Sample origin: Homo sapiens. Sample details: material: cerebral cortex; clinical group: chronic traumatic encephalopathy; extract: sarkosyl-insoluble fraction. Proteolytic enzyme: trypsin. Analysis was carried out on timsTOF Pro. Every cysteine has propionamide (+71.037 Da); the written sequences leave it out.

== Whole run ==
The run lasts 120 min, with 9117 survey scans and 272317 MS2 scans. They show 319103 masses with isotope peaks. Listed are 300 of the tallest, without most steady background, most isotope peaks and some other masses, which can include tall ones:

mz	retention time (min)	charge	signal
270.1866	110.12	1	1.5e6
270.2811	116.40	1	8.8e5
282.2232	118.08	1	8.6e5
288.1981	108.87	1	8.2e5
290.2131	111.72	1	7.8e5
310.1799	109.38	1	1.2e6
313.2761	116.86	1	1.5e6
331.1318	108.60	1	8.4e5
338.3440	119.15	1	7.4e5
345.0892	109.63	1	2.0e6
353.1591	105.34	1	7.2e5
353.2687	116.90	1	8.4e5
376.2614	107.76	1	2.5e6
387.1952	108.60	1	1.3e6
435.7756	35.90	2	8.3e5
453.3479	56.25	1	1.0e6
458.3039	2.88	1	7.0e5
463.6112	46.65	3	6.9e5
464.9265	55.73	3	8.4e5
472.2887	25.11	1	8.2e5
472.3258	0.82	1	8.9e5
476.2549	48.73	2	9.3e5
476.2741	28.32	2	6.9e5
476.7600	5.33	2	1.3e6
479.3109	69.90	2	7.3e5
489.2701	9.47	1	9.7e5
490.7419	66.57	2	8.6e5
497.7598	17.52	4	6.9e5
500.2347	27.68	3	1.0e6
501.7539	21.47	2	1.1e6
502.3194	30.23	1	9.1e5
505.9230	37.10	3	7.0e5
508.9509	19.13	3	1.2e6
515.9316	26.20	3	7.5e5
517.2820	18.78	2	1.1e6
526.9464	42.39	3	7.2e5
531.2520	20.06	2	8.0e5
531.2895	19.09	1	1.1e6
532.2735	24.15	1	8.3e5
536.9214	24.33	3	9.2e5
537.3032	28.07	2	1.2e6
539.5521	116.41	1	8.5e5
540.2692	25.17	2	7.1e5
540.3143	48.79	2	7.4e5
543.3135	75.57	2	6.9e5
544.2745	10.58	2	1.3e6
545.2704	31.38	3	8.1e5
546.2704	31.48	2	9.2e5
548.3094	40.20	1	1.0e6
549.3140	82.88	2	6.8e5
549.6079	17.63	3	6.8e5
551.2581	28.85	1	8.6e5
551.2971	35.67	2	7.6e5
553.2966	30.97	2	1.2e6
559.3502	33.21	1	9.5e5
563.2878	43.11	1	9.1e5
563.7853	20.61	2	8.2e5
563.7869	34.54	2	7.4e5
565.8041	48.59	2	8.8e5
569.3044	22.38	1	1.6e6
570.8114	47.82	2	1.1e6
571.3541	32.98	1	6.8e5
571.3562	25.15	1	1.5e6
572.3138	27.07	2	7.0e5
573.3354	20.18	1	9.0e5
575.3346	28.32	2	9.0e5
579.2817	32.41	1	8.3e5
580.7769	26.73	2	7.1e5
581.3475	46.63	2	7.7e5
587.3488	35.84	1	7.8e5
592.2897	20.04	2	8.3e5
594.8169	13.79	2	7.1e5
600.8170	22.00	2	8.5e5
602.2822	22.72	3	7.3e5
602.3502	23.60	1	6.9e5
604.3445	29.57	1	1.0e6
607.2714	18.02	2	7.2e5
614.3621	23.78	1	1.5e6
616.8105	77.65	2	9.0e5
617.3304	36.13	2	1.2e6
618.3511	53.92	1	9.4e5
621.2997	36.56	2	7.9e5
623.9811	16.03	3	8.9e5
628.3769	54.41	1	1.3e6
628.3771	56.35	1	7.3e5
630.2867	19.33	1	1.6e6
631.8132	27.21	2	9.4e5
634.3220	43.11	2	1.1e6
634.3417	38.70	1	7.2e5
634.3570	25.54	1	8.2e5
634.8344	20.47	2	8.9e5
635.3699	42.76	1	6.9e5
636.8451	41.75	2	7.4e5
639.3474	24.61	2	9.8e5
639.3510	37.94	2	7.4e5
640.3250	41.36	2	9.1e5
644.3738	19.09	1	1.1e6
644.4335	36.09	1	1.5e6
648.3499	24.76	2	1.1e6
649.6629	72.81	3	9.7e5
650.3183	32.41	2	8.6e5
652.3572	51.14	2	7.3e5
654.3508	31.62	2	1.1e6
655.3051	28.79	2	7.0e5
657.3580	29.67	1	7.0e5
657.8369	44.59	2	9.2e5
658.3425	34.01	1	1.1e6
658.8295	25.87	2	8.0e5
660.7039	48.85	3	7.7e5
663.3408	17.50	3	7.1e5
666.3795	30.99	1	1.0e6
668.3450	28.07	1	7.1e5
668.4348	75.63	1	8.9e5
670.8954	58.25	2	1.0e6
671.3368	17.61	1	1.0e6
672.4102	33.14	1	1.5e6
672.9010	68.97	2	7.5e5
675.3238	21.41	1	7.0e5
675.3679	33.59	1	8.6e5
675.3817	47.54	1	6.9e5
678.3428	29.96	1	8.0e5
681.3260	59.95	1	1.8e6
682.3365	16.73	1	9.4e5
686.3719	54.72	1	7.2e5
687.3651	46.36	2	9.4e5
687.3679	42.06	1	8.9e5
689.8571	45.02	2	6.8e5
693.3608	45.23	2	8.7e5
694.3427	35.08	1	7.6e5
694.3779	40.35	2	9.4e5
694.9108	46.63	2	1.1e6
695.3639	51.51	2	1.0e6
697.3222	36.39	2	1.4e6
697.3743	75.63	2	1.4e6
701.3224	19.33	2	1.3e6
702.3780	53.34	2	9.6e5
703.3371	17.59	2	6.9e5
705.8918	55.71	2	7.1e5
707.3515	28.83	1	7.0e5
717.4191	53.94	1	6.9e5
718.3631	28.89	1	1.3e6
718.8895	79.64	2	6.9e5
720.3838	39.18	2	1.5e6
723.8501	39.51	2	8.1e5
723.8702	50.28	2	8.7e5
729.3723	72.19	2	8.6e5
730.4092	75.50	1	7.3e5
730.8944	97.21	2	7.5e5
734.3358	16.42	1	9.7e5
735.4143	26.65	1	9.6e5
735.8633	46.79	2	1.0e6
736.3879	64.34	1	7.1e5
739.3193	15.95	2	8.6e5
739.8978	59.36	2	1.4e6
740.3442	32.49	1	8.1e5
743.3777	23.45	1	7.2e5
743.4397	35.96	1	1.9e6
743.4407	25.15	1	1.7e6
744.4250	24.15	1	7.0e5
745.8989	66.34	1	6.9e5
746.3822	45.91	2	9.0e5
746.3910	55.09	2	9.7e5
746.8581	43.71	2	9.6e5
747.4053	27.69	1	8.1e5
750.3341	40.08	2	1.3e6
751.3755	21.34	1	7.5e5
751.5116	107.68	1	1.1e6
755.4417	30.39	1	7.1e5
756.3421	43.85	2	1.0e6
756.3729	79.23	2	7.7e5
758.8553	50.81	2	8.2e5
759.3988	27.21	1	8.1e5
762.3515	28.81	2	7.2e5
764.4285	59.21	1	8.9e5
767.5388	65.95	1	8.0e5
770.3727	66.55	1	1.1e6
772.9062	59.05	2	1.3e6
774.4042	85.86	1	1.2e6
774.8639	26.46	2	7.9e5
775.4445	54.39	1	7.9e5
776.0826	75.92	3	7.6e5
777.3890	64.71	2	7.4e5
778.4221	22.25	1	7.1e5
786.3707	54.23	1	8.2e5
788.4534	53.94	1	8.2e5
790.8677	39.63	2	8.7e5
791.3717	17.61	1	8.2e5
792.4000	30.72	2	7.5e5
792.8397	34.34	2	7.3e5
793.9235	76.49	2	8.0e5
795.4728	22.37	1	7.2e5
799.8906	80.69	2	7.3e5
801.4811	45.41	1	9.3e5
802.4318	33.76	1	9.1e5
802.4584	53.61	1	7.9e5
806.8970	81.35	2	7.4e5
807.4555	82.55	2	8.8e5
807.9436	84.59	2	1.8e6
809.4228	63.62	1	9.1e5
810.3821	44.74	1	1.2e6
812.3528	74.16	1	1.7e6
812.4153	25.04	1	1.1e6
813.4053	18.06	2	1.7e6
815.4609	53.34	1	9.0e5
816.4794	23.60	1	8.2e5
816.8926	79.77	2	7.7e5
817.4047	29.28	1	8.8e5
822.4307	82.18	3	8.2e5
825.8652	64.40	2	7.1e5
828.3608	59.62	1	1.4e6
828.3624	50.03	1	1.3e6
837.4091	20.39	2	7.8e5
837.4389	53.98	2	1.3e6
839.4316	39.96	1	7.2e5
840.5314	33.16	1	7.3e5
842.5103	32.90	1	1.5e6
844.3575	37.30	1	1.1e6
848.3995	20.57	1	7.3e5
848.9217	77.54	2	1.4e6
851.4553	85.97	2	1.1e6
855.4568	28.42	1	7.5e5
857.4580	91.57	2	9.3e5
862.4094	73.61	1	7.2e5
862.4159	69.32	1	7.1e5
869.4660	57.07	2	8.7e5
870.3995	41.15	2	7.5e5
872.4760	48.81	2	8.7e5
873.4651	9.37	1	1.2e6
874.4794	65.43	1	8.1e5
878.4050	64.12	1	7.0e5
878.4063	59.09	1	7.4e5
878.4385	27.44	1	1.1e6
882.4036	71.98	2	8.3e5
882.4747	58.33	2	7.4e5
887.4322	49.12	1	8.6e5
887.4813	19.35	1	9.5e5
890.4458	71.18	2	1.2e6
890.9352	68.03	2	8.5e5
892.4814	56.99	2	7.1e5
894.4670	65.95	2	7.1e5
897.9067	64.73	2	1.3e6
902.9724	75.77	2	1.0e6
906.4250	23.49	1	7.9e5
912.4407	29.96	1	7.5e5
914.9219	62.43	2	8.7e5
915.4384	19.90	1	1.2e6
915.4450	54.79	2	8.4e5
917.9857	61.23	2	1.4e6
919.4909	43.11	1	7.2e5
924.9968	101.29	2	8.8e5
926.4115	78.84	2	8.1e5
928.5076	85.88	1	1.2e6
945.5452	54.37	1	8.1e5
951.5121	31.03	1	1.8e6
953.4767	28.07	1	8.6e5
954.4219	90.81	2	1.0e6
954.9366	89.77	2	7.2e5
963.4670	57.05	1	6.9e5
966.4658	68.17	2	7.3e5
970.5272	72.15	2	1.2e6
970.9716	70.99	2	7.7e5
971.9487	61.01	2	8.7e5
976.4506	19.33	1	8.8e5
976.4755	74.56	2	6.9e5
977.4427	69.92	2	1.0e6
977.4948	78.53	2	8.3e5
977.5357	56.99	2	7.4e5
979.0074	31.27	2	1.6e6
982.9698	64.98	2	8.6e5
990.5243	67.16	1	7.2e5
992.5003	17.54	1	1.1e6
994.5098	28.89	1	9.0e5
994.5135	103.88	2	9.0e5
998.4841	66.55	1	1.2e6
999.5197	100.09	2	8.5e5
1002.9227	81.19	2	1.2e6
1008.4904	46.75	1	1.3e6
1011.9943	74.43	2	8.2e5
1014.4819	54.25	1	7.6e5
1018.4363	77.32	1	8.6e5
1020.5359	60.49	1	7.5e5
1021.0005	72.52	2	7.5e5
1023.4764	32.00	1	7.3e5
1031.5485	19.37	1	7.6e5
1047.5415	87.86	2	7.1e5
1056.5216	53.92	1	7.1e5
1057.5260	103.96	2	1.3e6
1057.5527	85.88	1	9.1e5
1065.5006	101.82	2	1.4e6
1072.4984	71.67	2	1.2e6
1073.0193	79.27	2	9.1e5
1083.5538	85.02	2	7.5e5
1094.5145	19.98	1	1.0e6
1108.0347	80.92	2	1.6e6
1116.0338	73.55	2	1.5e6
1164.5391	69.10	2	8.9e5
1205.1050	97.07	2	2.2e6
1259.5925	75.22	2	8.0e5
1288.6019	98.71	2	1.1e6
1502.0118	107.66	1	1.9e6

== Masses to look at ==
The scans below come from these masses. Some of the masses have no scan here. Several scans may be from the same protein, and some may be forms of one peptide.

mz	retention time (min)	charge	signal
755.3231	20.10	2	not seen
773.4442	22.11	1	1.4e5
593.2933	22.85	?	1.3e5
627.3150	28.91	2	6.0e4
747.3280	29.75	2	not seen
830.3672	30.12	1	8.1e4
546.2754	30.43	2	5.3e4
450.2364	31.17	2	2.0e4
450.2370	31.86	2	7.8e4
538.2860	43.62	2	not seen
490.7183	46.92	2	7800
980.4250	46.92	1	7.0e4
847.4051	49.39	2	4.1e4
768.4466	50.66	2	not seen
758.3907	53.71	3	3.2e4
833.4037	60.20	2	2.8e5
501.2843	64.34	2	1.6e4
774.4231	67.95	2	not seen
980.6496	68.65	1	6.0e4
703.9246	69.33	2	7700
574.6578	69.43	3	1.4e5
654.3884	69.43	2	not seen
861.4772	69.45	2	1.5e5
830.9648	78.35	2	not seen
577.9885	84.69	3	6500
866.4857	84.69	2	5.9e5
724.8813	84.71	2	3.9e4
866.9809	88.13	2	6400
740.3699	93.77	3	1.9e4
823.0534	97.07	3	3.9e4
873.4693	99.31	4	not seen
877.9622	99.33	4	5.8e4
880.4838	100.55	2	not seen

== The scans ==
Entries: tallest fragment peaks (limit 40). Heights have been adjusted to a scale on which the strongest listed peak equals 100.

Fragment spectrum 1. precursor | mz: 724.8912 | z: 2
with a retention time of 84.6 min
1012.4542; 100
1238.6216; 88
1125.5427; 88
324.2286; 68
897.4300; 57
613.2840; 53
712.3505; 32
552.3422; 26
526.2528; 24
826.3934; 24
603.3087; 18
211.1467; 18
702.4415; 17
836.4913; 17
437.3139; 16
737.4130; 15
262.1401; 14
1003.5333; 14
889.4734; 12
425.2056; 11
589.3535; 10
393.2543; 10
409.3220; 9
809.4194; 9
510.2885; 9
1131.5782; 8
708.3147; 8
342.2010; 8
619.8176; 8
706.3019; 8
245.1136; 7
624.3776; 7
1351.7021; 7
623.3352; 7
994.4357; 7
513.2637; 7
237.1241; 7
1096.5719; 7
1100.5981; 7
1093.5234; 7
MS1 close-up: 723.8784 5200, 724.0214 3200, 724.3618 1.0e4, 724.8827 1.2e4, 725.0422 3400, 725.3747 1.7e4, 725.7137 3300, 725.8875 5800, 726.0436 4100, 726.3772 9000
Call: PILLDANVSTYDK (0.99)
Fragment matches: b2 = 211.15; y2-NH3 = 245.11; y2 = 262.14; b3 = 324.23; internal LLD = 342.20; y3 = 425.21; b4 = 437.31; y4 = 526.25; b5 = 552.34; y5 = 613.28; y11 2+ = 619.82; y6 = 712.35; b7 = 737.41; y7 = 826.39; b8 = 836.49; y8 = 897.43; y9-H2O = 994.44; y9 = 1012.45; y10 = 1125.54; y11 = 1238.62; y12 = 1351.70

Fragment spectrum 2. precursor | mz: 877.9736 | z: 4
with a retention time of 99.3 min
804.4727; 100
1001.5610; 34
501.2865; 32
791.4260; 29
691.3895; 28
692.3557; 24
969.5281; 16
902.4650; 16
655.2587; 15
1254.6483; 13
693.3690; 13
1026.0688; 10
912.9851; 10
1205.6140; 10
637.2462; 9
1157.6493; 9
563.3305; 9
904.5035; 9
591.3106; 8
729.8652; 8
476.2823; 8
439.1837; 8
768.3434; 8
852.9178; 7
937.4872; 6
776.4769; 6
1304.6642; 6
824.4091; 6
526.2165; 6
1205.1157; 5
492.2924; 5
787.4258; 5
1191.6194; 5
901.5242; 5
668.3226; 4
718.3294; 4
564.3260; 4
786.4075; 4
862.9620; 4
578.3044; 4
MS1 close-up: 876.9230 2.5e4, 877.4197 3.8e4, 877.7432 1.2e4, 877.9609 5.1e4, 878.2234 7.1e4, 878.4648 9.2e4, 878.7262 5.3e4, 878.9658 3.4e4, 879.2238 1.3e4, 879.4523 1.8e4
Call: LIQHAQIPPEDSEIITNMAHLGVPIVTDSTLR (0.99)
Fragment matches: internal PPED = 439.18; y4 = 476.28; b4 = 492.29; y9 2+ = 501.29; internal PPEDS = 526.22; b5 = 563.33; y5 = 591.31; internal PPEDSE = 655.26; b6 = 691.39; y6 = 692.36; b13 2+ = 729.87; a7 = 776.48; b14 2+ = 786.41; y7 = 791.43; b7 = 804.47; b8 = 901.52; y25 3+ = 902.47; y8 = 904.50; y17 2+ = 912.99; y18 2+ = 969.53; y9 = 1001.56; y19 2+ = 1026.07; y11 = 1157.65; y22 2+ = 1191.62; b22 2+ = 1205.12; b22 2+ isotope = 1205.61; b23 2+ = 1254.65; y24 2+ = 1304.66

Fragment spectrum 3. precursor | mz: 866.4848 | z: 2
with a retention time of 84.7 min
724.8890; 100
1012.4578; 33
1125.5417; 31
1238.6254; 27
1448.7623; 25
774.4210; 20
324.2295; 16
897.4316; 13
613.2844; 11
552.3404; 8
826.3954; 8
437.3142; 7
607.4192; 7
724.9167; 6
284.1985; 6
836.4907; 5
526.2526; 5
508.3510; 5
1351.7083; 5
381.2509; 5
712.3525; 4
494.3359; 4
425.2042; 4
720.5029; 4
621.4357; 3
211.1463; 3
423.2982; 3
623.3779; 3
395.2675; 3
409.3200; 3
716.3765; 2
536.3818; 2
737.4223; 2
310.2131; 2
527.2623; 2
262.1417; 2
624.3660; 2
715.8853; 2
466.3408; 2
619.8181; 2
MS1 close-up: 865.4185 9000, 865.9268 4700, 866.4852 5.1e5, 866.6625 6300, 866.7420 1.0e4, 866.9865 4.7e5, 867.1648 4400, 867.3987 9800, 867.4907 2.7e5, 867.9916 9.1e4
Relative to scan 1, this peptide measures about 283.19 Da heavier. The two peak together, so the shorter may have broken off the longer in the ion source. Shared peaks include that scan's y6, y7, y8, y9, y10, y11, y11 2+ and y12. Shifted by that mass: that scan's b2 to 494.34 (b5 here), b3 to 607.42 (b6 here), b4 to 720.50 (b7 here).
Call: AIVPILLDANVSTYDK (0.99)
Fragment matches: internal PI = 211.15; y2 = 262.14; b3 = 284.20; internal IVP = 310.21; internal PIL = 324.23; b4 = 381.25; internal IVPI = 423.30; y3 = 425.20; internal PILL = 437.31; a5 = 466.34; b5 = 494.34; y4 = 526.25; internal PILLD = 552.34; b6 = 607.42; y5 = 613.28; y11 2+ = 619.82; internal PILLDA = 623.38; y6 = 712.35; y13-H2O 2+ = 715.89; y13-NH3 2+ = 716.38; b7 = 720.50; y13 2+ = 724.89; y14 2+ = 774.42; y7 = 826.40; y8 = 897.43; y9 = 1012.46; y10 = 1125.54; y11 = 1238.63; y12 = 1351.71; y13 = 1448.76

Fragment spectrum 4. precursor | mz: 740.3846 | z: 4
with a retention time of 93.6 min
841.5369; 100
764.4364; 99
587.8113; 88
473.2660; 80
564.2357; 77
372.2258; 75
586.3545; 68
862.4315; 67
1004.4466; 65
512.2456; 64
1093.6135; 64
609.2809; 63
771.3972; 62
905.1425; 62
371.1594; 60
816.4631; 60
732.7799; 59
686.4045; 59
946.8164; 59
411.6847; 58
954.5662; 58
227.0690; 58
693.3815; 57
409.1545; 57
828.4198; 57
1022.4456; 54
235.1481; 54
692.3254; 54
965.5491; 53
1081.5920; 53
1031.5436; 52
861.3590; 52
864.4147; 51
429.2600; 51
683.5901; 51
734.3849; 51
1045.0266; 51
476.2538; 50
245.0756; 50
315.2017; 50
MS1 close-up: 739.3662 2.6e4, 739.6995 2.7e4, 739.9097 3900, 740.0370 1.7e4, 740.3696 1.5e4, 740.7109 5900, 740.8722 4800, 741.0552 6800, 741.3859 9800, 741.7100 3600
Call: CAYEVTQAN(deam)GKWEVLIGSTHILTPQK (0.50) or CAYEVTQANGKWEVLIGSTHILTPQK picked at isotope +1 (0.10)
Either deamidation, or the instrument picked a heavier isotope.
Fragment matches (top candidate): y3 = 372.23; b3 = 409.15; y4 = 473.27; y5 = 586.35; y24 3+ = 905.14; y10 = 1081.59

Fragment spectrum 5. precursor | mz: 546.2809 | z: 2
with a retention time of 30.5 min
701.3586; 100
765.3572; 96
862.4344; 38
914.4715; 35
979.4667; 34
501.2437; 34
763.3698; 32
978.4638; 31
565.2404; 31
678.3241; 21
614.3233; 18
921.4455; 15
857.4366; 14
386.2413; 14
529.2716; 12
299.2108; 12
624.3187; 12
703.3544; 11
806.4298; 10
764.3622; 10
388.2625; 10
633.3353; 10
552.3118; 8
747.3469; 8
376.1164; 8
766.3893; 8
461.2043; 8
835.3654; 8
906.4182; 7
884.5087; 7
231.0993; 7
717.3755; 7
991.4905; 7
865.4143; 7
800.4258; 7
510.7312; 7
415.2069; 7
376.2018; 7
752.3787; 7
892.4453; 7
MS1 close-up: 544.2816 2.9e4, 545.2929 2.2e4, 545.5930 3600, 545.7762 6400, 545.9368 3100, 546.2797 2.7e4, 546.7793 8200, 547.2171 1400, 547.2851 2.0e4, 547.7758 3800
Call: LGGVSLNEM(ox)R (0.99)
Fragment matches: y4-CH4SO = 501.24; y4 = 565.24; y5-CH4SO = 614.32; y5 = 678.32; y6-CH4SO = 701.36; y6-H2O = 747.35; y6 = 765.36; y7-CH4SO = 800.43; y9-CH4SO = 914.47; y8 = 921.45; y9 = 978.46; y9 isotope = 979.47

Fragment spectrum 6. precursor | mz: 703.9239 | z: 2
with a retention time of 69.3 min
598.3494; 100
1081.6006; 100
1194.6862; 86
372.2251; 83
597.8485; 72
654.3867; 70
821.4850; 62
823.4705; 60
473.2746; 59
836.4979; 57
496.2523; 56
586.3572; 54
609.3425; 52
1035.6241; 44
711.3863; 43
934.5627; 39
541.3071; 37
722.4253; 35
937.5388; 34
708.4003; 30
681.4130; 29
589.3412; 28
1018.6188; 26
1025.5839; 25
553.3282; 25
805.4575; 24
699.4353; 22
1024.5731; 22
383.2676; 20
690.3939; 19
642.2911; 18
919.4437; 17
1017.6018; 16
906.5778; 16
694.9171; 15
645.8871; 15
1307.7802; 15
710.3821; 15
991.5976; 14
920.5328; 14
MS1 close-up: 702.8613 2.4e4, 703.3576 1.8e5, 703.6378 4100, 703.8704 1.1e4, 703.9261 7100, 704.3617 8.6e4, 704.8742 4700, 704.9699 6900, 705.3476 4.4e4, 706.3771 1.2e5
Call: VLIGSTHILTPQK (0.99)
Fragment matches: y3 = 372.23; b4 = 383.27; y4 = 473.27; y10 2+ = 541.31; b6-H2O = 553.33; y5 = 586.36; y11-NH3 2+ = 589.34; y11 2+ = 597.85; y11 2+ isotope = 598.35; y12-NH3 2+ = 645.89; y12 2+ = 654.39; b7-H2O = 690.39; precursor-H2O 2+ = 694.92; y6 = 699.44; b7 = 708.40; b8 = 821.49; y7 = 836.50; a9 = 906.58; y8-NH3 = 920.53; b9 = 934.56; y8 = 937.54; b10-H2O = 1017.60; y9 = 1024.57; y9 isotope = 1025.58; b10 = 1035.62; y10 = 1081.60; y11 = 1194.69; y12 = 1307.78

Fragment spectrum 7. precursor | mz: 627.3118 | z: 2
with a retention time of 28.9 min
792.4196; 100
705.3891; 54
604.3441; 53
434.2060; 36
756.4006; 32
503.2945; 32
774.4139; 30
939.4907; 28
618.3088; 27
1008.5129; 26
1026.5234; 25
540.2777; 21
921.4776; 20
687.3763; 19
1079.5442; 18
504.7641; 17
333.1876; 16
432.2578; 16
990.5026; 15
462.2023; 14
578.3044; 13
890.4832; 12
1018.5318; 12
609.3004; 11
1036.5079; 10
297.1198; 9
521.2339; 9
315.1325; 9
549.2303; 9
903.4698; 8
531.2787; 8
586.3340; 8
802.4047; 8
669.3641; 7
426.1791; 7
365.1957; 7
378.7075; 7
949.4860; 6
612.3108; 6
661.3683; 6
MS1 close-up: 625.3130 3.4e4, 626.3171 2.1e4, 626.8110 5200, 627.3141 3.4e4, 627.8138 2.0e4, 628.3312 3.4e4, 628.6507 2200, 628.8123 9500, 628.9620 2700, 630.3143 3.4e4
Call: SSAS(-h2o)FSTTAVSAR (0.70) or SSASFST(-h2o)TAVSAR (0.05) or SSASFS(-h2o)TTAVSAR (0.05)
The fragments leave the site open.
Fragment matches (top candidate): b4-H2O = 297.12; b4 = 315.13; y3 = 333.19; y4 = 432.26; a5 = 434.21; b5 = 462.20; y5 = 503.29; y10 2+ = 504.76; a6 = 521.23; y11-H2O 2+ = 531.28; y11 2+ = 540.28; b6 = 549.23; y6-H2O = 586.33; y6 = 604.34; precursor-H2O 2+ = 618.31; y7-H2O = 687.38; y7 = 705.39; y8-H2O = 774.41; y8 = 792.42; y9-H2O = 921.48; y9 = 939.49; y10-H2O = 990.50; y10 = 1008.51; y11 = 1079.54

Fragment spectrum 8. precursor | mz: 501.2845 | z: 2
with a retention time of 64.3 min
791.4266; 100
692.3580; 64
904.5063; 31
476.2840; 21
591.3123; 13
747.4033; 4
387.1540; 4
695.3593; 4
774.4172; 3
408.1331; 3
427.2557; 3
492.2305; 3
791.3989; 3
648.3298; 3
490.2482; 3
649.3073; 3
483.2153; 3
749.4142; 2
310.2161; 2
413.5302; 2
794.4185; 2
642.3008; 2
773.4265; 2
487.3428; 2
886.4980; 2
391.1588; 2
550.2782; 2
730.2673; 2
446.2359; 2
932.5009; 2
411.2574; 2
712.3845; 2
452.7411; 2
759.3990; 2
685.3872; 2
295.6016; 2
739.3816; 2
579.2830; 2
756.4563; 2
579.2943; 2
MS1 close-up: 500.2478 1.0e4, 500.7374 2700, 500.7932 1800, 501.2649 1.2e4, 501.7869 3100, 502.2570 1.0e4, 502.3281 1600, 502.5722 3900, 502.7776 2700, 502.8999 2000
Compared with scan 2, this peptide measures about 2507.31 Da lighter. Shared peaks include scan 2's y4, y5, y6, y7 and y8.
Call: PIVTDSTLR (0.99)
Fragment matches: b3 = 310.22; b4 = 411.26; y4 = 476.28; y5 = 591.31; y6 = 692.36; y7-H2O = 773.43; y7 = 791.43; y8-H2O = 886.50; y8 = 904.51

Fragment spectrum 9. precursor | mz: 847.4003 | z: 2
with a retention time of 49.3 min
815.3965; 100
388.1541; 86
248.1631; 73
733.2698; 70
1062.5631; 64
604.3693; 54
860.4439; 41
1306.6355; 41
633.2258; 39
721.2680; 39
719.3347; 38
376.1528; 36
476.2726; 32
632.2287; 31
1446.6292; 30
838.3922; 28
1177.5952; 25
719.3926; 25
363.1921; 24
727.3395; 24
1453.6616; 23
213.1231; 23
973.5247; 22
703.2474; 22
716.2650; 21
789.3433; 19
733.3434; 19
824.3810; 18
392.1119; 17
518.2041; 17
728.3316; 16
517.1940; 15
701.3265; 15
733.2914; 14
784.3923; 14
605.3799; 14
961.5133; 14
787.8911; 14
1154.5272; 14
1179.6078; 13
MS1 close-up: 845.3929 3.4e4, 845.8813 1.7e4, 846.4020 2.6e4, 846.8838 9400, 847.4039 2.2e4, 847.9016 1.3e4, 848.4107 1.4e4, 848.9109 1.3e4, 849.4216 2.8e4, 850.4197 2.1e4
Call: (fo)-DIMEDTIEDKLDTK (0.90)
Fragment matches: y2 = 248.16; y3 = 363.19; b3 = 388.15; y4 = 476.27; b4 = 517.19; y5 = 604.37; b5 = 632.23; y12 2+ = 719.33; y6 = 719.39; b6 = 733.27; precursor-H2O 2+ = 838.39; y8 = 961.51; y9 = 1062.56; y10 = 1177.60; y11 = 1306.64; b12 = 1446.63

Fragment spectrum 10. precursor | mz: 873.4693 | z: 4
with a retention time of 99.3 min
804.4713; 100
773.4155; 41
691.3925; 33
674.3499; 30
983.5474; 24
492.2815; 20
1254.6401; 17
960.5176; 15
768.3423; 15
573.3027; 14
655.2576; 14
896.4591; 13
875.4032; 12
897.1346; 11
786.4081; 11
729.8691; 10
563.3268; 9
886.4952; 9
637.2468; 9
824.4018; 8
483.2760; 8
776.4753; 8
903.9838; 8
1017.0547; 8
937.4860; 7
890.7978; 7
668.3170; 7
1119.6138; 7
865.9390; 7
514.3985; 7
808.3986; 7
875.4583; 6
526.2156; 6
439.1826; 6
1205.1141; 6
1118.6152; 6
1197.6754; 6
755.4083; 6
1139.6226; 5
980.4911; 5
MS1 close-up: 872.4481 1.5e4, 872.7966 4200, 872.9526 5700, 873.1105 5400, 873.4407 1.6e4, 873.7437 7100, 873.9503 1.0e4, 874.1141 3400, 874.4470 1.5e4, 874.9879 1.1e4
Call: LIQHAQIPPEDSEIITNMAHLGVPIVTDST(-h2o)LR (0.15) or LIQHAQIPPEDSEIITNMAHLGVPIVTDS(-h2o)TLR (0.10) or LIQHAQIPPEDSEIITNMAHLGVPIVTD(-h2o)STLR (0.10)
The fragments leave the site open.
Fragment matches (top candidate): internal PPED = 439.18; y9-H2O 2+ = 483.28; y9 2+ = 492.28; internal PPEDS = 526.22; b5 = 563.33; y5 = 573.30; internal PPEDSE = 655.26; y6 = 674.35; b6 = 691.39; b13 2+ = 729.87; y7-H2O = 755.41; y7 = 773.42; a7 = 776.48; b14 2+ = 786.41; b7 = 804.47; y8 = 886.50; y25 3+ = 896.46; y17 2+ = 903.98; y18 2+ = 960.52; y9 = 983.55; y19 2+ = 1017.05; y11 = 1139.62; b22 2+ = 1205.11; b23 2+ = 1254.64

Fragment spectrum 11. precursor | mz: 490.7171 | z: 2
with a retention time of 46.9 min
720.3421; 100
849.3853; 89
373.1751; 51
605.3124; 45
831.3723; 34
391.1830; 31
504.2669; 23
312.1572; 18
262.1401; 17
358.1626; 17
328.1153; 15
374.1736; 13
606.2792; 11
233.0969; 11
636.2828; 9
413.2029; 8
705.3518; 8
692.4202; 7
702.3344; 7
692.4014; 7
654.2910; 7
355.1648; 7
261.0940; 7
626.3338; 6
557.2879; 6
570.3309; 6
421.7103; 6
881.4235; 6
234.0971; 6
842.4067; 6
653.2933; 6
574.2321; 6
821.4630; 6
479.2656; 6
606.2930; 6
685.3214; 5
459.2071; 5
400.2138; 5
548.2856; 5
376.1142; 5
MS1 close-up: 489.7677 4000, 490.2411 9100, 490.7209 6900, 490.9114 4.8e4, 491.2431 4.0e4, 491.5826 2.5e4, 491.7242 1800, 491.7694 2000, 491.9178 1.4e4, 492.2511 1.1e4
Call: MEDTIEDK (0.99)
Fragment matches: a2 = 233.10; b2 = 261.09; y2 = 262.14; internal IED = 358.16; y3-H2O = 373.18; b3 = 376.11; y3 = 391.18; internal EDTI = 459.21; y4 = 504.27; y5 = 605.31; y6-H2O = 702.33; y6 = 720.34; y7-H2O = 831.37; y7 = 849.39

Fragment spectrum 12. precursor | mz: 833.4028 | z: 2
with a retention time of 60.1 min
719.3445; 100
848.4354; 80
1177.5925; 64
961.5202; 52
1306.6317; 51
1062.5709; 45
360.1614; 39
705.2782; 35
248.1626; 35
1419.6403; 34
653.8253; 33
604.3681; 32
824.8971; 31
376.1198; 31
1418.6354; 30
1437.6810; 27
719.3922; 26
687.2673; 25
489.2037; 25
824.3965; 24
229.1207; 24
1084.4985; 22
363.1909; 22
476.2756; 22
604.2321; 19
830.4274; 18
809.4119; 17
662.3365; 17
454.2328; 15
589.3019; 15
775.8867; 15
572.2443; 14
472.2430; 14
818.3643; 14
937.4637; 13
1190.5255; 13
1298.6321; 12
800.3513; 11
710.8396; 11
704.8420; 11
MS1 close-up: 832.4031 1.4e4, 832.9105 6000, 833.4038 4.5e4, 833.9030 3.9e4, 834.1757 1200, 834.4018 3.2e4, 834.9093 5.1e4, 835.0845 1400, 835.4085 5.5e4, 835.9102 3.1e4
Against scan 9, this peptide measures about 28.00 Da lighter. The peaks in common include that scan's y4, y5, y6, y8, y9, y10, y11 and y12 2+. Moved by the same mass: scan 9's b3 to 360.16, b4 to 489.20, b5 to 604.23, b6 to 705.28, b12 to 1418.64.
Call: DIMEDTIEDKLDTK (0.99)
Fragment matches: b2 = 229.12; y2 = 248.16; b3 = 360.16; y3 = 363.19; internal MED = 376.12; internal DKLD = 472.24; y4 = 476.28; b4 = 489.20; y10 2+ = 589.30; b5 = 604.23; y5 = 604.37; y11 2+ = 653.83; b6-H2O = 687.27; b6 = 705.28; y12-NH3 2+ = 710.84; y12 2+ = 719.34; y6 = 719.39; y13 2+ = 775.89; b7-H2O = 800.35; b7 = 818.36; precursor-H2O 2+ = 824.40; precursor-NH3 2+ = 824.90; y7-H2O = 830.43; y7 = 848.44; y8 = 961.52; y9 = 1062.57; y10 = 1177.59; b10 = 1190.53; y11 = 1306.63; b12 = 1418.64; b12 isotope = 1419.64; y12 = 1437.68

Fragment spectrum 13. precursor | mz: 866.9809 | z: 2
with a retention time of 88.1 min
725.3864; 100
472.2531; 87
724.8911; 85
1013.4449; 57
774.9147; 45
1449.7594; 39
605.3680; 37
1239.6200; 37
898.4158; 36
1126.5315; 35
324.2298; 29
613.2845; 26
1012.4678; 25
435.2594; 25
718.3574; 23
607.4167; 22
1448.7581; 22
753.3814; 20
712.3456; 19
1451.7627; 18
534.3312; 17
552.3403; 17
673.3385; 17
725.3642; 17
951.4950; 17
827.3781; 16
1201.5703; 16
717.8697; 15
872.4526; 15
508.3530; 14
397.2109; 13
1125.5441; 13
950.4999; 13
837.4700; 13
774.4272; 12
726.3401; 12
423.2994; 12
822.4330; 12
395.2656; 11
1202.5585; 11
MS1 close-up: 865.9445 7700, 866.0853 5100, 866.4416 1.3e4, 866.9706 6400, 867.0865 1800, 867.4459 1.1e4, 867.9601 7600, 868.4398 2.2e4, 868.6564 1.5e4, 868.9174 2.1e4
Compared with scan 3, the neutral mass is about 0.99 Da heavier. Shared peaks include that scan's b6, y5 and y6. Moved by the same mass: that scan's y7 to 827.38, y8 to 898.42, y9 to 1013.44, y10 to 1126.53, y11 to 1239.62.
Call: AIVPILLDAN(deam)VSTYDK (0.99)
Fragment matches: internal PIL = 324.23; internal IVPI = 423.30; internal PILLD = 552.34; b6 = 607.42; y5 = 613.28; y6 = 712.35; y13 2+ = 725.39; y14 2+ = 774.91; y7 = 827.38; y8 = 898.42; y9 = 1013.44; y10 = 1126.53; y11 = 1239.62; y13 = 1449.76

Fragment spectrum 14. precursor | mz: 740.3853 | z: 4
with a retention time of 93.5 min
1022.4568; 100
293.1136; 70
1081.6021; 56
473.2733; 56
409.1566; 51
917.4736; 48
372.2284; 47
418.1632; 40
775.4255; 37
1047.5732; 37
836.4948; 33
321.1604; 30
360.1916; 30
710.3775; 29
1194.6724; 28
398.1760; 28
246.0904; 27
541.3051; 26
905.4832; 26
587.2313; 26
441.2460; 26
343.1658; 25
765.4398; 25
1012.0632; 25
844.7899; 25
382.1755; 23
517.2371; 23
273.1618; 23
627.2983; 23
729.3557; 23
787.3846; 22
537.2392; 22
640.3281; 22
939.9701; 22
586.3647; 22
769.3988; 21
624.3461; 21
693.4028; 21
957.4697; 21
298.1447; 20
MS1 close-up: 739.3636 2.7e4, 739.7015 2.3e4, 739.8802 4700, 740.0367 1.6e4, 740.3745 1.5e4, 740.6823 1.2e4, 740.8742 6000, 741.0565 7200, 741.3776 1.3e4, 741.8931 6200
Against scan 6, the neutral mass is about 1551.68 Da heavier. Shared peaks include scan 6's y3, y4, y5, y7, y10, y10 2+ and y11.
Call: CAYEVTQAN(deam)GKWEVLIGSTHILTPQK (0.65) or CAYEVTQANGKWEVLIGSTHILTPQK picked at isotope +1 (0.20)
Either deamidation, or the instrument picked a heavier isotope.
Fragment matches (top candidate): b2 = 246.09; y3 = 372.23; b3 = 409.16; y4 = 473.27; y10 2+ = 541.31; y5 = 586.36; y7 = 836.49; y10 = 1081.60; y11 = 1194.67

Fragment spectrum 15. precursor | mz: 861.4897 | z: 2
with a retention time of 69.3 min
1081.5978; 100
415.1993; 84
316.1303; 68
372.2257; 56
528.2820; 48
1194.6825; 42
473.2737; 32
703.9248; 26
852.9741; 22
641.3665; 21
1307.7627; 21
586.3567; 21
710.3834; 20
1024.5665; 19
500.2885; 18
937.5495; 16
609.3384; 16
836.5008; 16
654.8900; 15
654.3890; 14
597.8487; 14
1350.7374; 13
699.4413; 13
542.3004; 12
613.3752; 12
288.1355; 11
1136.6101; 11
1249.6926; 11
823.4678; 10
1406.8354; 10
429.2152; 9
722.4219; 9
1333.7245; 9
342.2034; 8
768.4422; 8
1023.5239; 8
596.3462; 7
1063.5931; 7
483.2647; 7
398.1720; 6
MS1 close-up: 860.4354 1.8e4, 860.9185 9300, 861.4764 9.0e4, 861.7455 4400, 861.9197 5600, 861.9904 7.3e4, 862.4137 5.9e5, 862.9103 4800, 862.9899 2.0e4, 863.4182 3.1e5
Against scan 6, the neutral mass is about 315.13 Da heavier. The peaks in common include scan 6's y7, y8, y9, y10, y11, y11 2+, y12 and y12 2+. Shifted by that mass: that scan's b7 to 1023.52 (b9 here), b8 to 1136.61 (b10 here), b9 to 1249.69 (b11 here), b10 to 1350.74 (b12 here).
Call: WEVLIGSTHILTPQK (0.99)
Fragment matches: a2 = 288.14; b2 = 316.13; internal EVL = 342.20; y3 = 372.23; b3 = 415.20; y4 = 473.27; a4 = 500.29; b4 = 528.28; y5 = 586.36; y11 2+ = 597.85; a5 = 613.38; b5 = 641.37; y12 2+ = 654.39; y12 2+ isotope = 654.89; y6 = 699.44; y13 2+ = 703.92; y14 2+ = 768.44; y7 = 836.50; precursor-NH3 2+ = 852.97; y8 = 937.55; b9 = 1023.52; y9 = 1024.57; y10-H2O = 1063.59; y10 = 1081.60; b10 = 1136.61; y11 = 1194.68; b11 = 1249.69; y12 = 1307.76; b12 = 1350.74; y13 = 1406.84

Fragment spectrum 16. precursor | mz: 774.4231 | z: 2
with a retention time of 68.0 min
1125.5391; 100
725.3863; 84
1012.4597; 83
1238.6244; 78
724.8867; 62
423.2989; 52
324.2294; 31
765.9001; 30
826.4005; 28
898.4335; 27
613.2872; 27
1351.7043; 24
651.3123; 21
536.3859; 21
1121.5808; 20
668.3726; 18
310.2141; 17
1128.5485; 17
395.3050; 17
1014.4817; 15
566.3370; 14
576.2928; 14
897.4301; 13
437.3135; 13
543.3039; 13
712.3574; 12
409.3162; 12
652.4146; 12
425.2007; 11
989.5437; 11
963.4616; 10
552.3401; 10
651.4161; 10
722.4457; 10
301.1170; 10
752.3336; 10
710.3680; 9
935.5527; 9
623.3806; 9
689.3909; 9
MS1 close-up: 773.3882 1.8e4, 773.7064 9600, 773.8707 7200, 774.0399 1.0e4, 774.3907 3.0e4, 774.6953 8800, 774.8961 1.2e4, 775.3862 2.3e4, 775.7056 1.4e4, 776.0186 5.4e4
Relative to scan 1, the neutral mass is about 99.06 Da heavier. The peaks in common include scan 1's y5, y6, y7, y8, y9, y10, y11 and y12. Shifted by that mass: that scan's b2 to 310.21 (b3 here), b3 to 423.30 (b4 here), b4 to 536.39 (b5 here), b5 to 651.42 (b6 here), b8 to 935.55 (b9 here).
Call: VPILLDANVSTYDK (0.99)
Fragment matches: internal DAN = 301.12; b3 = 310.21; internal PIL = 324.23; a4 = 395.31; b4 = 423.30; y3 = 425.20; internal PILL = 437.31; b5 = 536.39; internal PILLD = 552.34; y5 = 613.29; internal PILLDA = 623.38; b6 = 651.42; y6 = 712.36; b7 = 722.45; y13 2+ = 724.89; y13 2+ isotope = 725.39; precursor-NH3 2+ = 765.90; y7 = 826.40; y8 = 897.43; b9 = 935.55; y9 = 1012.46; y10 = 1125.54; y11 = 1238.62; y12 = 1351.70

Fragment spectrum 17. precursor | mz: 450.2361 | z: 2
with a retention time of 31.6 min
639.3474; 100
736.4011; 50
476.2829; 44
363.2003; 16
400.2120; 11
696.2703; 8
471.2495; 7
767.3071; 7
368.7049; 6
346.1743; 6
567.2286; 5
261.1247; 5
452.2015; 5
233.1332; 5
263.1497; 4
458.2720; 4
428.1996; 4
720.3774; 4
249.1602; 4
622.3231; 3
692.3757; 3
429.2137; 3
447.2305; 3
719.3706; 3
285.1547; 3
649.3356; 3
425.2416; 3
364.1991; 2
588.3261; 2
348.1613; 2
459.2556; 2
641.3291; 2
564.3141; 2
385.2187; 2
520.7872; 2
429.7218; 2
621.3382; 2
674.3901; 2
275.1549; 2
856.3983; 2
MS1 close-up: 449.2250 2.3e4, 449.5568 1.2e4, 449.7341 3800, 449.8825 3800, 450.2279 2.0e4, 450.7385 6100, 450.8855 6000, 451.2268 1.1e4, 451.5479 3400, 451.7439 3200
Call: YPYISTR (0.98)
Fragment matches: b2 = 261.12; y3-NH3 = 346.17; y3 = 363.20; y6 2+ = 368.70; y4-H2O = 458.27; y4-NH3 = 459.26; y4 = 476.28; y5-H2O = 621.34; y5-NH3 = 622.32; y5 = 639.35; y6-NH3 = 719.37; y6 = 736.40

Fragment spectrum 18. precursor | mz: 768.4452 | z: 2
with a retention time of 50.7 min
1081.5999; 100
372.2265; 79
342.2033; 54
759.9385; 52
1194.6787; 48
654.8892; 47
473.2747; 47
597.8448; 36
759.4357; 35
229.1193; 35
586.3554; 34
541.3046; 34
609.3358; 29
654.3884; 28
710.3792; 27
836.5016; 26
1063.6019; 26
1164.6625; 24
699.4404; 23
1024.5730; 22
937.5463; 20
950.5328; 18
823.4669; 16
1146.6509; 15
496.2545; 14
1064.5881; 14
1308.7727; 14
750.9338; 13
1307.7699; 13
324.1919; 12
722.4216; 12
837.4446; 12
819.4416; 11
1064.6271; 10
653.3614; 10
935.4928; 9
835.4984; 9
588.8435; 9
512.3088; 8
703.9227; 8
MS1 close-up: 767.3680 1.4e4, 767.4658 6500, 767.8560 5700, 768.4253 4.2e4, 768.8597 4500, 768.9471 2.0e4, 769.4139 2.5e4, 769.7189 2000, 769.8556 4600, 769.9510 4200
Relative to scan 6, this peptide measures about 129.04 Da heavier. The peaks in common include that scan's y8, y9, y10, y10 2+, y11, y11 2+, y12 and y12 2+. Shifted by that mass: that scan's b4 to 512.31 (b5 here), b7 to 837.44 (b8 here), b8 to 950.53 (b9 here), b10 to 1164.66 (b11 here).
Call: EVLIGSTHILTPQK (0.99)
Fragment matches: b2 = 229.12; b3-H2O = 324.19; b3 = 342.20; y3 = 372.23; y4 = 473.27; b5 = 512.31; y10 2+ = 541.30; y5 = 586.36; y11-H2O 2+ = 588.84; y11 2+ = 597.84; y12 2+ = 654.39; y6 = 699.44; y13 2+ = 703.92; precursor-H2O 2+ = 759.44; precursor-NH3 2+ = 759.94; b8-H2O = 819.44; y7 = 836.50; b8 = 837.44; y8 = 937.55; b9 = 950.53; y9 = 1024.57; y10 = 1081.60; b11-H2O = 1146.65; b11 = 1164.66; y11 = 1194.68; y12 = 1307.77; y12 isotope = 1308.77

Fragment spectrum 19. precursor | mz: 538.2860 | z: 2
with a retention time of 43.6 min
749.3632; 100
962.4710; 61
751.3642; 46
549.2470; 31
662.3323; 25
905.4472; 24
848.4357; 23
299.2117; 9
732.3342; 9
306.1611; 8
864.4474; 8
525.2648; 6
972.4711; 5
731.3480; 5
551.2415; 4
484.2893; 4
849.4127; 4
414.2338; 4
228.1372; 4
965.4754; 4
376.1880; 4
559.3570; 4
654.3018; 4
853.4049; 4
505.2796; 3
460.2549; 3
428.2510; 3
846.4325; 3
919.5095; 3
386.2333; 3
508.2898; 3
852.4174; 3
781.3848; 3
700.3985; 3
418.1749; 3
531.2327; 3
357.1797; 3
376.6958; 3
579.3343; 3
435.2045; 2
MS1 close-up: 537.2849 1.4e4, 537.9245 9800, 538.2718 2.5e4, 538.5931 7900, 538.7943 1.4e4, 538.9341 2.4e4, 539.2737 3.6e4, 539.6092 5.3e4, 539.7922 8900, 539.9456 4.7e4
Compared with scan 5, this peptide measures about 15.99 Da lighter. Moved by the same mass: scan 5's y4 to 549.25, y5 to 662.33, y6 to 749.36, y8 to 905.45, y9 to 962.47.
Call: LGGVSLNEMR (0.99)
Fragment matches: b3 = 228.14; y2 = 306.16; internal LNE = 357.18; b5 = 414.23; y3-NH3 = 418.17; y3 = 435.20; y4-H2O = 531.23; y4 = 549.25; y5 = 662.33; y6-H2O = 731.35; y6-NH3 = 732.33; y6 = 749.36; y7 = 848.44; y8 = 905.45; y9 = 962.47

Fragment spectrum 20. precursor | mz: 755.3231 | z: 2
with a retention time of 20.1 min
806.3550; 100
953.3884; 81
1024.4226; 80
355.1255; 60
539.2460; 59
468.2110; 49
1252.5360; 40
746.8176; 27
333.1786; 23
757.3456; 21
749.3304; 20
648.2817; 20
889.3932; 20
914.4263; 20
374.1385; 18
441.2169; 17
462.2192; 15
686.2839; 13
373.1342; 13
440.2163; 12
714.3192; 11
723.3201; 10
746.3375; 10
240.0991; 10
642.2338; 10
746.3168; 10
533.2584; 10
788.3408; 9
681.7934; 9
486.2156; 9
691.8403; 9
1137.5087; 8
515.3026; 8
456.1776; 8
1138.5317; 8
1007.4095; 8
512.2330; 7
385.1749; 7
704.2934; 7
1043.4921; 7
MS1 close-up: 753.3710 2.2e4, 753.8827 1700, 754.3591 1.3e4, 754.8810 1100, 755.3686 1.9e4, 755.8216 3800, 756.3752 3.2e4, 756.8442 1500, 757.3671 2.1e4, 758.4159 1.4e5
Call: EQDLAM(ox)GTDAEGEK (0.99)
Fragment matches: b2-H2O = 240.10; y3 = 333.18; b3-H2O = 355.13; b3 = 373.13; y4 = 462.22; b4-H2O = 468.21; b4 = 486.22; y5 = 533.26; b5-H2O = 539.25; y6 = 648.28; y13-H2O 2+ = 681.79; b6-H2O = 686.28; b6 = 704.29; precursor-CH4SO 2+ = 723.32; precursor-H2O 2+ = 746.32; precursor-NH3 2+ = 746.82; y7 = 749.33; y8-H2O = 788.34; y8 = 806.36; y9-CH4SO = 889.39; y9 = 953.39; y10-NH3 = 1007.41; y10 = 1024.42; y11 = 1137.51; y12 = 1252.54

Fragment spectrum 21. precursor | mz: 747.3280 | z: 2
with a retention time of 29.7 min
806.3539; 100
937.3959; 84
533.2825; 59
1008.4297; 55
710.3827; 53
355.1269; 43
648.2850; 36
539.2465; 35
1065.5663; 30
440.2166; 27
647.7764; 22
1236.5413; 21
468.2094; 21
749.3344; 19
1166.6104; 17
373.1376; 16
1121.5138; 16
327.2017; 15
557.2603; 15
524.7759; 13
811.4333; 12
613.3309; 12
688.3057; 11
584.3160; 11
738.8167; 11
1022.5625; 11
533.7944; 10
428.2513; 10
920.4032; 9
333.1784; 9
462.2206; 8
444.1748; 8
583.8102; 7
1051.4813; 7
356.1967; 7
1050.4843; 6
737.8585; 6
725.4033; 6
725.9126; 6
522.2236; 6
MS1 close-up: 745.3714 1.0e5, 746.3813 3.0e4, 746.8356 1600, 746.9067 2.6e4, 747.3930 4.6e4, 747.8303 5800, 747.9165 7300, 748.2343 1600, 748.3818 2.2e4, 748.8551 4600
Compared with scan 20, the neutral mass is about 15.99 Da lighter. Shared peaks include scan 20's b3, y3, y4, y6, y7 and y8. Shifted by that mass: scan 20's b6 to 688.31, y9 to 937.40, y10 to 1008.43, y11 to 1121.51, y12 to 1236.54.
Call: EQDLAMGTDAEGEK (0.99)
Fragment matches: y3 = 333.18; b3-H2O = 355.13; b3 = 373.14; y4 = 462.22; b4-H2O = 468.21; b5-H2O = 539.25; b5 = 557.26; y6 = 648.29; b6 = 688.31; precursor-NH3 2+ = 738.82; y7 = 749.33; y8 = 806.35; y9 = 937.40; y10 = 1008.43; y11 = 1121.51; y12 = 1236.54

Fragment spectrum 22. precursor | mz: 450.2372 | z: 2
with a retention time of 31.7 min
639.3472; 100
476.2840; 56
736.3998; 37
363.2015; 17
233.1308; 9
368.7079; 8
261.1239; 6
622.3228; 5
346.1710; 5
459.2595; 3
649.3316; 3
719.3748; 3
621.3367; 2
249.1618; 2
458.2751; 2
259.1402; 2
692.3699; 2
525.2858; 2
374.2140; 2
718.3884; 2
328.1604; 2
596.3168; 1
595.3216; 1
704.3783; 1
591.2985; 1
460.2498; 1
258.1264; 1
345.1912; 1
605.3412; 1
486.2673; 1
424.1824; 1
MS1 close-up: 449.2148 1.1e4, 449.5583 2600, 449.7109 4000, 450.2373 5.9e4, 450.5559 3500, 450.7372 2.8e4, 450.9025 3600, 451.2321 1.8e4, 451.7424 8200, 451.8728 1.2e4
The same precursor as scan 17 and at about the same time. The peaks in common include scan 17's b2, y3, y4, y5, y6 and y6 2+.
Call: YPYISTR (0.99)
Fragment matches: a2 = 233.13; y2-NH3 = 259.14; b2 = 261.12; y3-H2O = 345.19; y3-NH3 = 346.17; y3 = 363.20; y6 2+ = 368.71; y4-H2O = 458.28; y4-NH3 = 459.26; y4 = 476.28; y5-H2O = 621.34; y5-NH3 = 622.32; y5 = 639.35; y6-H2O = 718.39; y6-NH3 = 719.37; y6 = 736.40

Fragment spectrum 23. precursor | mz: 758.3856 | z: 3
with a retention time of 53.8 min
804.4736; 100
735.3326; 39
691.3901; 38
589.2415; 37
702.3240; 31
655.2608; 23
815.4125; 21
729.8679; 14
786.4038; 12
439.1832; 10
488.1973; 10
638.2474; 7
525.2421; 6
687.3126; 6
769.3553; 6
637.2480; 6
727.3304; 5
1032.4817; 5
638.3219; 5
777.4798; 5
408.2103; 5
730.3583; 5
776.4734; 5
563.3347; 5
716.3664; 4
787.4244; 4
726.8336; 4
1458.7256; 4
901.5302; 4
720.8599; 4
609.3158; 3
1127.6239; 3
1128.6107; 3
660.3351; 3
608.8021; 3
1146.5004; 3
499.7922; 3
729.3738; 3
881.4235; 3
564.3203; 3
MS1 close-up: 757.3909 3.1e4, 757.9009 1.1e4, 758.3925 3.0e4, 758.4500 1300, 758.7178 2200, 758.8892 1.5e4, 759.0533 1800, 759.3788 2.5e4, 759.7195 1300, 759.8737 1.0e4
Compared with scan 2, the neutral mass is about 1235.73 Da lighter. The peaks in common include scan 2's b5, b6, b7, b8, b13 2+ and b14 2+. Moved by the same mass, divided by the ion's charge: that scan's y19 2+ to 408.21 (y7 2+ here).
Call: LIQHAQIPPEDSEIITNM(ox)AH (0.95)
Fragment matches: y7 2+ = 408.21; internal PPED = 439.18; y4 = 488.20; b9 2+ = 499.79; y5-CH4SO = 525.24; b5 = 563.33; b10 2+ = 564.32; y5 = 589.24; internal PPEDSE = 655.26; b6 = 691.39; y6 = 702.32; b13-H2O 2+ = 720.86; y13-NH3 2+ = 726.83; y13-NH3 2+ isotope = 727.33; b13 2+ = 729.87; y13 2+ = 735.33; b14 2+ = 786.40; b7 = 804.47; y7 = 815.41; b8 = 901.53; b10 = 1127.62; y10 = 1146.50; b13 = 1458.73

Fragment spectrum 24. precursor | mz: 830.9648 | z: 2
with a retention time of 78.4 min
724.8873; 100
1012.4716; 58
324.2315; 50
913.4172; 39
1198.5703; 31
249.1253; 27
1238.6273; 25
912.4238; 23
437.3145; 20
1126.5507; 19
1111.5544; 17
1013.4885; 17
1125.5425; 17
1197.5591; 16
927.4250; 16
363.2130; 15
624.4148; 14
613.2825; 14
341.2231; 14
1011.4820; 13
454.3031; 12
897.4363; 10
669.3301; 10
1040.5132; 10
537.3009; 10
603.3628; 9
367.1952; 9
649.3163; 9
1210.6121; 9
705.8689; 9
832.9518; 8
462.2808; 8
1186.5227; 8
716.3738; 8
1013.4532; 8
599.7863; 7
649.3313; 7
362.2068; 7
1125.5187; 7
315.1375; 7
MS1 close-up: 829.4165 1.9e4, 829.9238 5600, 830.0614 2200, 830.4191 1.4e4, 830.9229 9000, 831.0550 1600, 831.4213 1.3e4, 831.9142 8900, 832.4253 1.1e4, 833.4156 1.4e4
Relative to scan 3, the neutral mass is about 71.04 Da lighter. Shared peaks include that scan's y5, y8, y9, y10, y11 and y13 2+.
Call: IVPILLDANVSTYDK (0.90)
Fragment matches: internal PIL = 324.23; internal PILL = 437.31; y5 = 613.28; y13-NH3 2+ = 716.37; y13 2+ = 724.89; y8 = 897.44; y9 = 1012.47; y10 = 1125.54; y10 isotope = 1126.55; y11 = 1238.63

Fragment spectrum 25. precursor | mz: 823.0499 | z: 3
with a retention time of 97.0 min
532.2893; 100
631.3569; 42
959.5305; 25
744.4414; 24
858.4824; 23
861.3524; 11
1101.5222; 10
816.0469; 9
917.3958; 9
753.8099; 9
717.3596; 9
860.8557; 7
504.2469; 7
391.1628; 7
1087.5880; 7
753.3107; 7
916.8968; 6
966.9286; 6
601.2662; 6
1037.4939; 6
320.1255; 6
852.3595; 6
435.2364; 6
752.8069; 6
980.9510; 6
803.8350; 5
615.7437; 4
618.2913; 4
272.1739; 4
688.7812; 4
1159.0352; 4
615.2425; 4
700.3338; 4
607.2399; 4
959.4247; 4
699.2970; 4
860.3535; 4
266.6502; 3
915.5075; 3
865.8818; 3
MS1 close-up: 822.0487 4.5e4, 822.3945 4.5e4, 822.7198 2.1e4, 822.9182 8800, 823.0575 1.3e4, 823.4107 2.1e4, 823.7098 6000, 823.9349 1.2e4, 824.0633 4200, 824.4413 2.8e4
Call: none found

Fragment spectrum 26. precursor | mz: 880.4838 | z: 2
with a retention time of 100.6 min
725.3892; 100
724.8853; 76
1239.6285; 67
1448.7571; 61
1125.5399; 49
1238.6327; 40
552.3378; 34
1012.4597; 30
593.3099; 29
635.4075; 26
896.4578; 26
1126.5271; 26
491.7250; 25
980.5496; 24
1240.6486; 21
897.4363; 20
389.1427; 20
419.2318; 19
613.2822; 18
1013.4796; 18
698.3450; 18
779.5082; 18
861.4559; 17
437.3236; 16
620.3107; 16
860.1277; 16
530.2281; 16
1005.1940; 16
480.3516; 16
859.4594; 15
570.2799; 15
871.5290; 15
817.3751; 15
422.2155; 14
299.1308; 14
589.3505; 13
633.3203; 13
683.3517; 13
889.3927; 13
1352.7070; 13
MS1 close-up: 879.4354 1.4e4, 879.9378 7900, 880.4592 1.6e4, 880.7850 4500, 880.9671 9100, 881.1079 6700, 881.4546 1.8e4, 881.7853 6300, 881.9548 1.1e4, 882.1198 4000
Call: (fo)-AIVPILLDANVSTYDK (0.30)
Fragment matches: internal PILLD = 552.34; y5 = 613.28; b6 = 635.41; y13 2+ = 724.89; y13 2+ isotope = 725.39; y8 = 897.44; y9 = 1012.46; y10 = 1125.54; y11 = 1238.63; y13 = 1448.76

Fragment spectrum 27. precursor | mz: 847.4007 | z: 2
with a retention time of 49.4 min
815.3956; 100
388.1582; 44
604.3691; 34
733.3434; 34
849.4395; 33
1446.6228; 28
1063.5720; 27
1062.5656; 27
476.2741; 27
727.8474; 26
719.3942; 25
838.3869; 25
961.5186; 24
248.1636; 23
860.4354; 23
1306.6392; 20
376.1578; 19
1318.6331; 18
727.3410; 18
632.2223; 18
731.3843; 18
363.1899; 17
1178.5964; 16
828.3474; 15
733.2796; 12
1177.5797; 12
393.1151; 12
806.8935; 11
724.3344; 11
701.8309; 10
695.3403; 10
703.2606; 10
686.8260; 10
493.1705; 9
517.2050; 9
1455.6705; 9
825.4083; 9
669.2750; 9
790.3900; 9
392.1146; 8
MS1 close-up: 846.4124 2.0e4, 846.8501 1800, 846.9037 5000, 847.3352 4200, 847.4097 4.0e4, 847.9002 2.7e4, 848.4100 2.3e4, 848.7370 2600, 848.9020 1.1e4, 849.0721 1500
The same precursor as scan 9 and at about the same time. The peaks in common include scan 9's y3, y4, y5, y6, y8, y9, y10 and y11.
Call: (fo)-DIMEDTIEDKLDTK (0.80)
Fragment matches: y2 = 248.16; y3 = 363.19; b3 = 388.16; y4 = 476.27; b4 = 517.21; y5 = 604.37; b5 = 632.22; y6 = 719.39; b6 = 733.28; b7-H2O = 828.35; precursor-H2O 2+ = 838.39; y8 = 961.52; y9 = 1062.57; y9 isotope = 1063.57; y10 = 1177.58; y11 = 1306.64; b12 = 1446.62

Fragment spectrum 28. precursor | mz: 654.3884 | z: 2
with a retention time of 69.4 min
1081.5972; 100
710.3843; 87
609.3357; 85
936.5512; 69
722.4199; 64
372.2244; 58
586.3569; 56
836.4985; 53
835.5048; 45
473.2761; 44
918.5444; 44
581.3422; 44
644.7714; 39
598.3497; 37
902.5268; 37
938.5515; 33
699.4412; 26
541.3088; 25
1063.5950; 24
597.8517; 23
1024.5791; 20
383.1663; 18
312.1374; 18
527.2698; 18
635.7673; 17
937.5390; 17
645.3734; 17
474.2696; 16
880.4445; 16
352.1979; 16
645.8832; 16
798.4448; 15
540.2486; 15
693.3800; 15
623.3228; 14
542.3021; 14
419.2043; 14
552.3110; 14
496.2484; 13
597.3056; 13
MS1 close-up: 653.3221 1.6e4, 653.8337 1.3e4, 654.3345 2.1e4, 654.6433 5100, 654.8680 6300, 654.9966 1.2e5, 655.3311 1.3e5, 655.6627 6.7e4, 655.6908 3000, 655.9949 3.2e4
Against scan 6, the neutral mass is about 99.07 Da lighter. Shared peaks include that scan's y5, y6, y7, y8, y9, y10, y10 2+ and y11 2+. Shifted by that mass: that scan's b7 to 609.34 (b6 here), b8 to 722.42 (b7 here), b9 to 835.50 (b8 here), b10 to 936.55 (b9 here).
Call: LIGSTHILTPQK (0.99)
Fragment matches: internal THI = 352.20; y3 = 372.22; internal GSTH = 383.17; y4 = 473.28; y10 2+ = 541.31; a6 = 581.34; y5 = 586.36; y11 2+ = 597.85; b6 = 609.34; y6 = 699.44; b7 = 722.42; b8 = 835.50; y7 = 836.50; b9-H2O = 918.54; b9 = 936.55; y8 = 937.54; y9 = 1024.58; y10-H2O = 1063.60; y10 = 1081.60

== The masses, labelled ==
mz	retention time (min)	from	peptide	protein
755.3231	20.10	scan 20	EQDLAM(ox)GTDAEGEK	STXBP1
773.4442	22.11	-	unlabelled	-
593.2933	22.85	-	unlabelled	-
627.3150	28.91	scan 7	SSAS(-h2o)FSTTAVSAR (uncertain)	STXBP1, if the peptide is right
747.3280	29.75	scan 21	EQDLAMGTDAEGEK	STXBP1
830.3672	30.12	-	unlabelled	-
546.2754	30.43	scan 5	LGGVSLNEM(ox)R	STXBP1
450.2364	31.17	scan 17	YPYISTR	STXBP1
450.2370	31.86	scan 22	YPYISTR	STXBP1
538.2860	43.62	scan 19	LGGVSLNEMR	STXBP1
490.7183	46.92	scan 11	MEDTIEDK	STXBP1
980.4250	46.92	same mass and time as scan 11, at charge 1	MEDTIEDK	STXBP1
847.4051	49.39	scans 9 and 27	(fo)-DIMEDTIEDKLDTK	STXBP1
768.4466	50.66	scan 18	EVLIGSTHILTPQK	STXBP1
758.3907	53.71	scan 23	LIQHAQIPPEDSEIITNM(ox)AH	STXBP1
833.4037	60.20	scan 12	DIMEDTIEDKLDTK	STXBP1
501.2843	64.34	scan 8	PIVTDSTLR	STXBP1
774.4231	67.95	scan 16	VPILLDANVSTYDK	STXBP1
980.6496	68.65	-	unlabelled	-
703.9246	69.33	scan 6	VLIGSTHILTPQK	STXBP1
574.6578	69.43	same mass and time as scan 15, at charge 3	WEVLIGSTHILTPQK	STXBP1
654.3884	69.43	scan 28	LIGSTHILTPQK	STXBP1
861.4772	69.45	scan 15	WEVLIGSTHILTPQK	STXBP1
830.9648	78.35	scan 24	IVPILLDANVSTYDK	STXBP1
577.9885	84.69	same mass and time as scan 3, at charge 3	AIVPILLDANVSTYDK	STXBP1
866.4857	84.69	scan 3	AIVPILLDANVSTYDK	STXBP1
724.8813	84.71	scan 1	PILLDANVSTYDK	STXBP1
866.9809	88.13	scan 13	AIVPILLDAN(deam)VSTYDK	STXBP1
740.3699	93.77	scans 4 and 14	CAYEVTQAN(deam)GKWEVLIGSTHILTPQK (uncertain)	STXBP1
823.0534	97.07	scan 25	unlabelled	-
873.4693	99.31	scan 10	LIQHAQIPPEDSEIITNMAHLGVPIVTDST(-h2o)LR (only a guess)	STXBP1, if the peptide is right
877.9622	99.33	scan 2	LIQHAQIPPEDSEIITNMAHLGVPIVTDSTLR	STXBP1
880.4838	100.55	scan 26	(fo)-AIVPILLDANVSTYDK (only a guess)	STXBP1, if the peptide is right

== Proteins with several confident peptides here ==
- Scans 1, 2, 3, 5, 6, 8, 9, 11, 12, 13, 14, 15, 16, 17, 18, 19, 20, 21, 22, 23, 24 and 28: 17 peptides of Syntaxin-binding protein 1 (STXBP1, P61764). These scans cover residues 369-382, 389-404, 426-457, 484-497, 499-505 and 542-577 of its 594 residues. Scans 4, 7, 10, 26 and 27 may belong here too.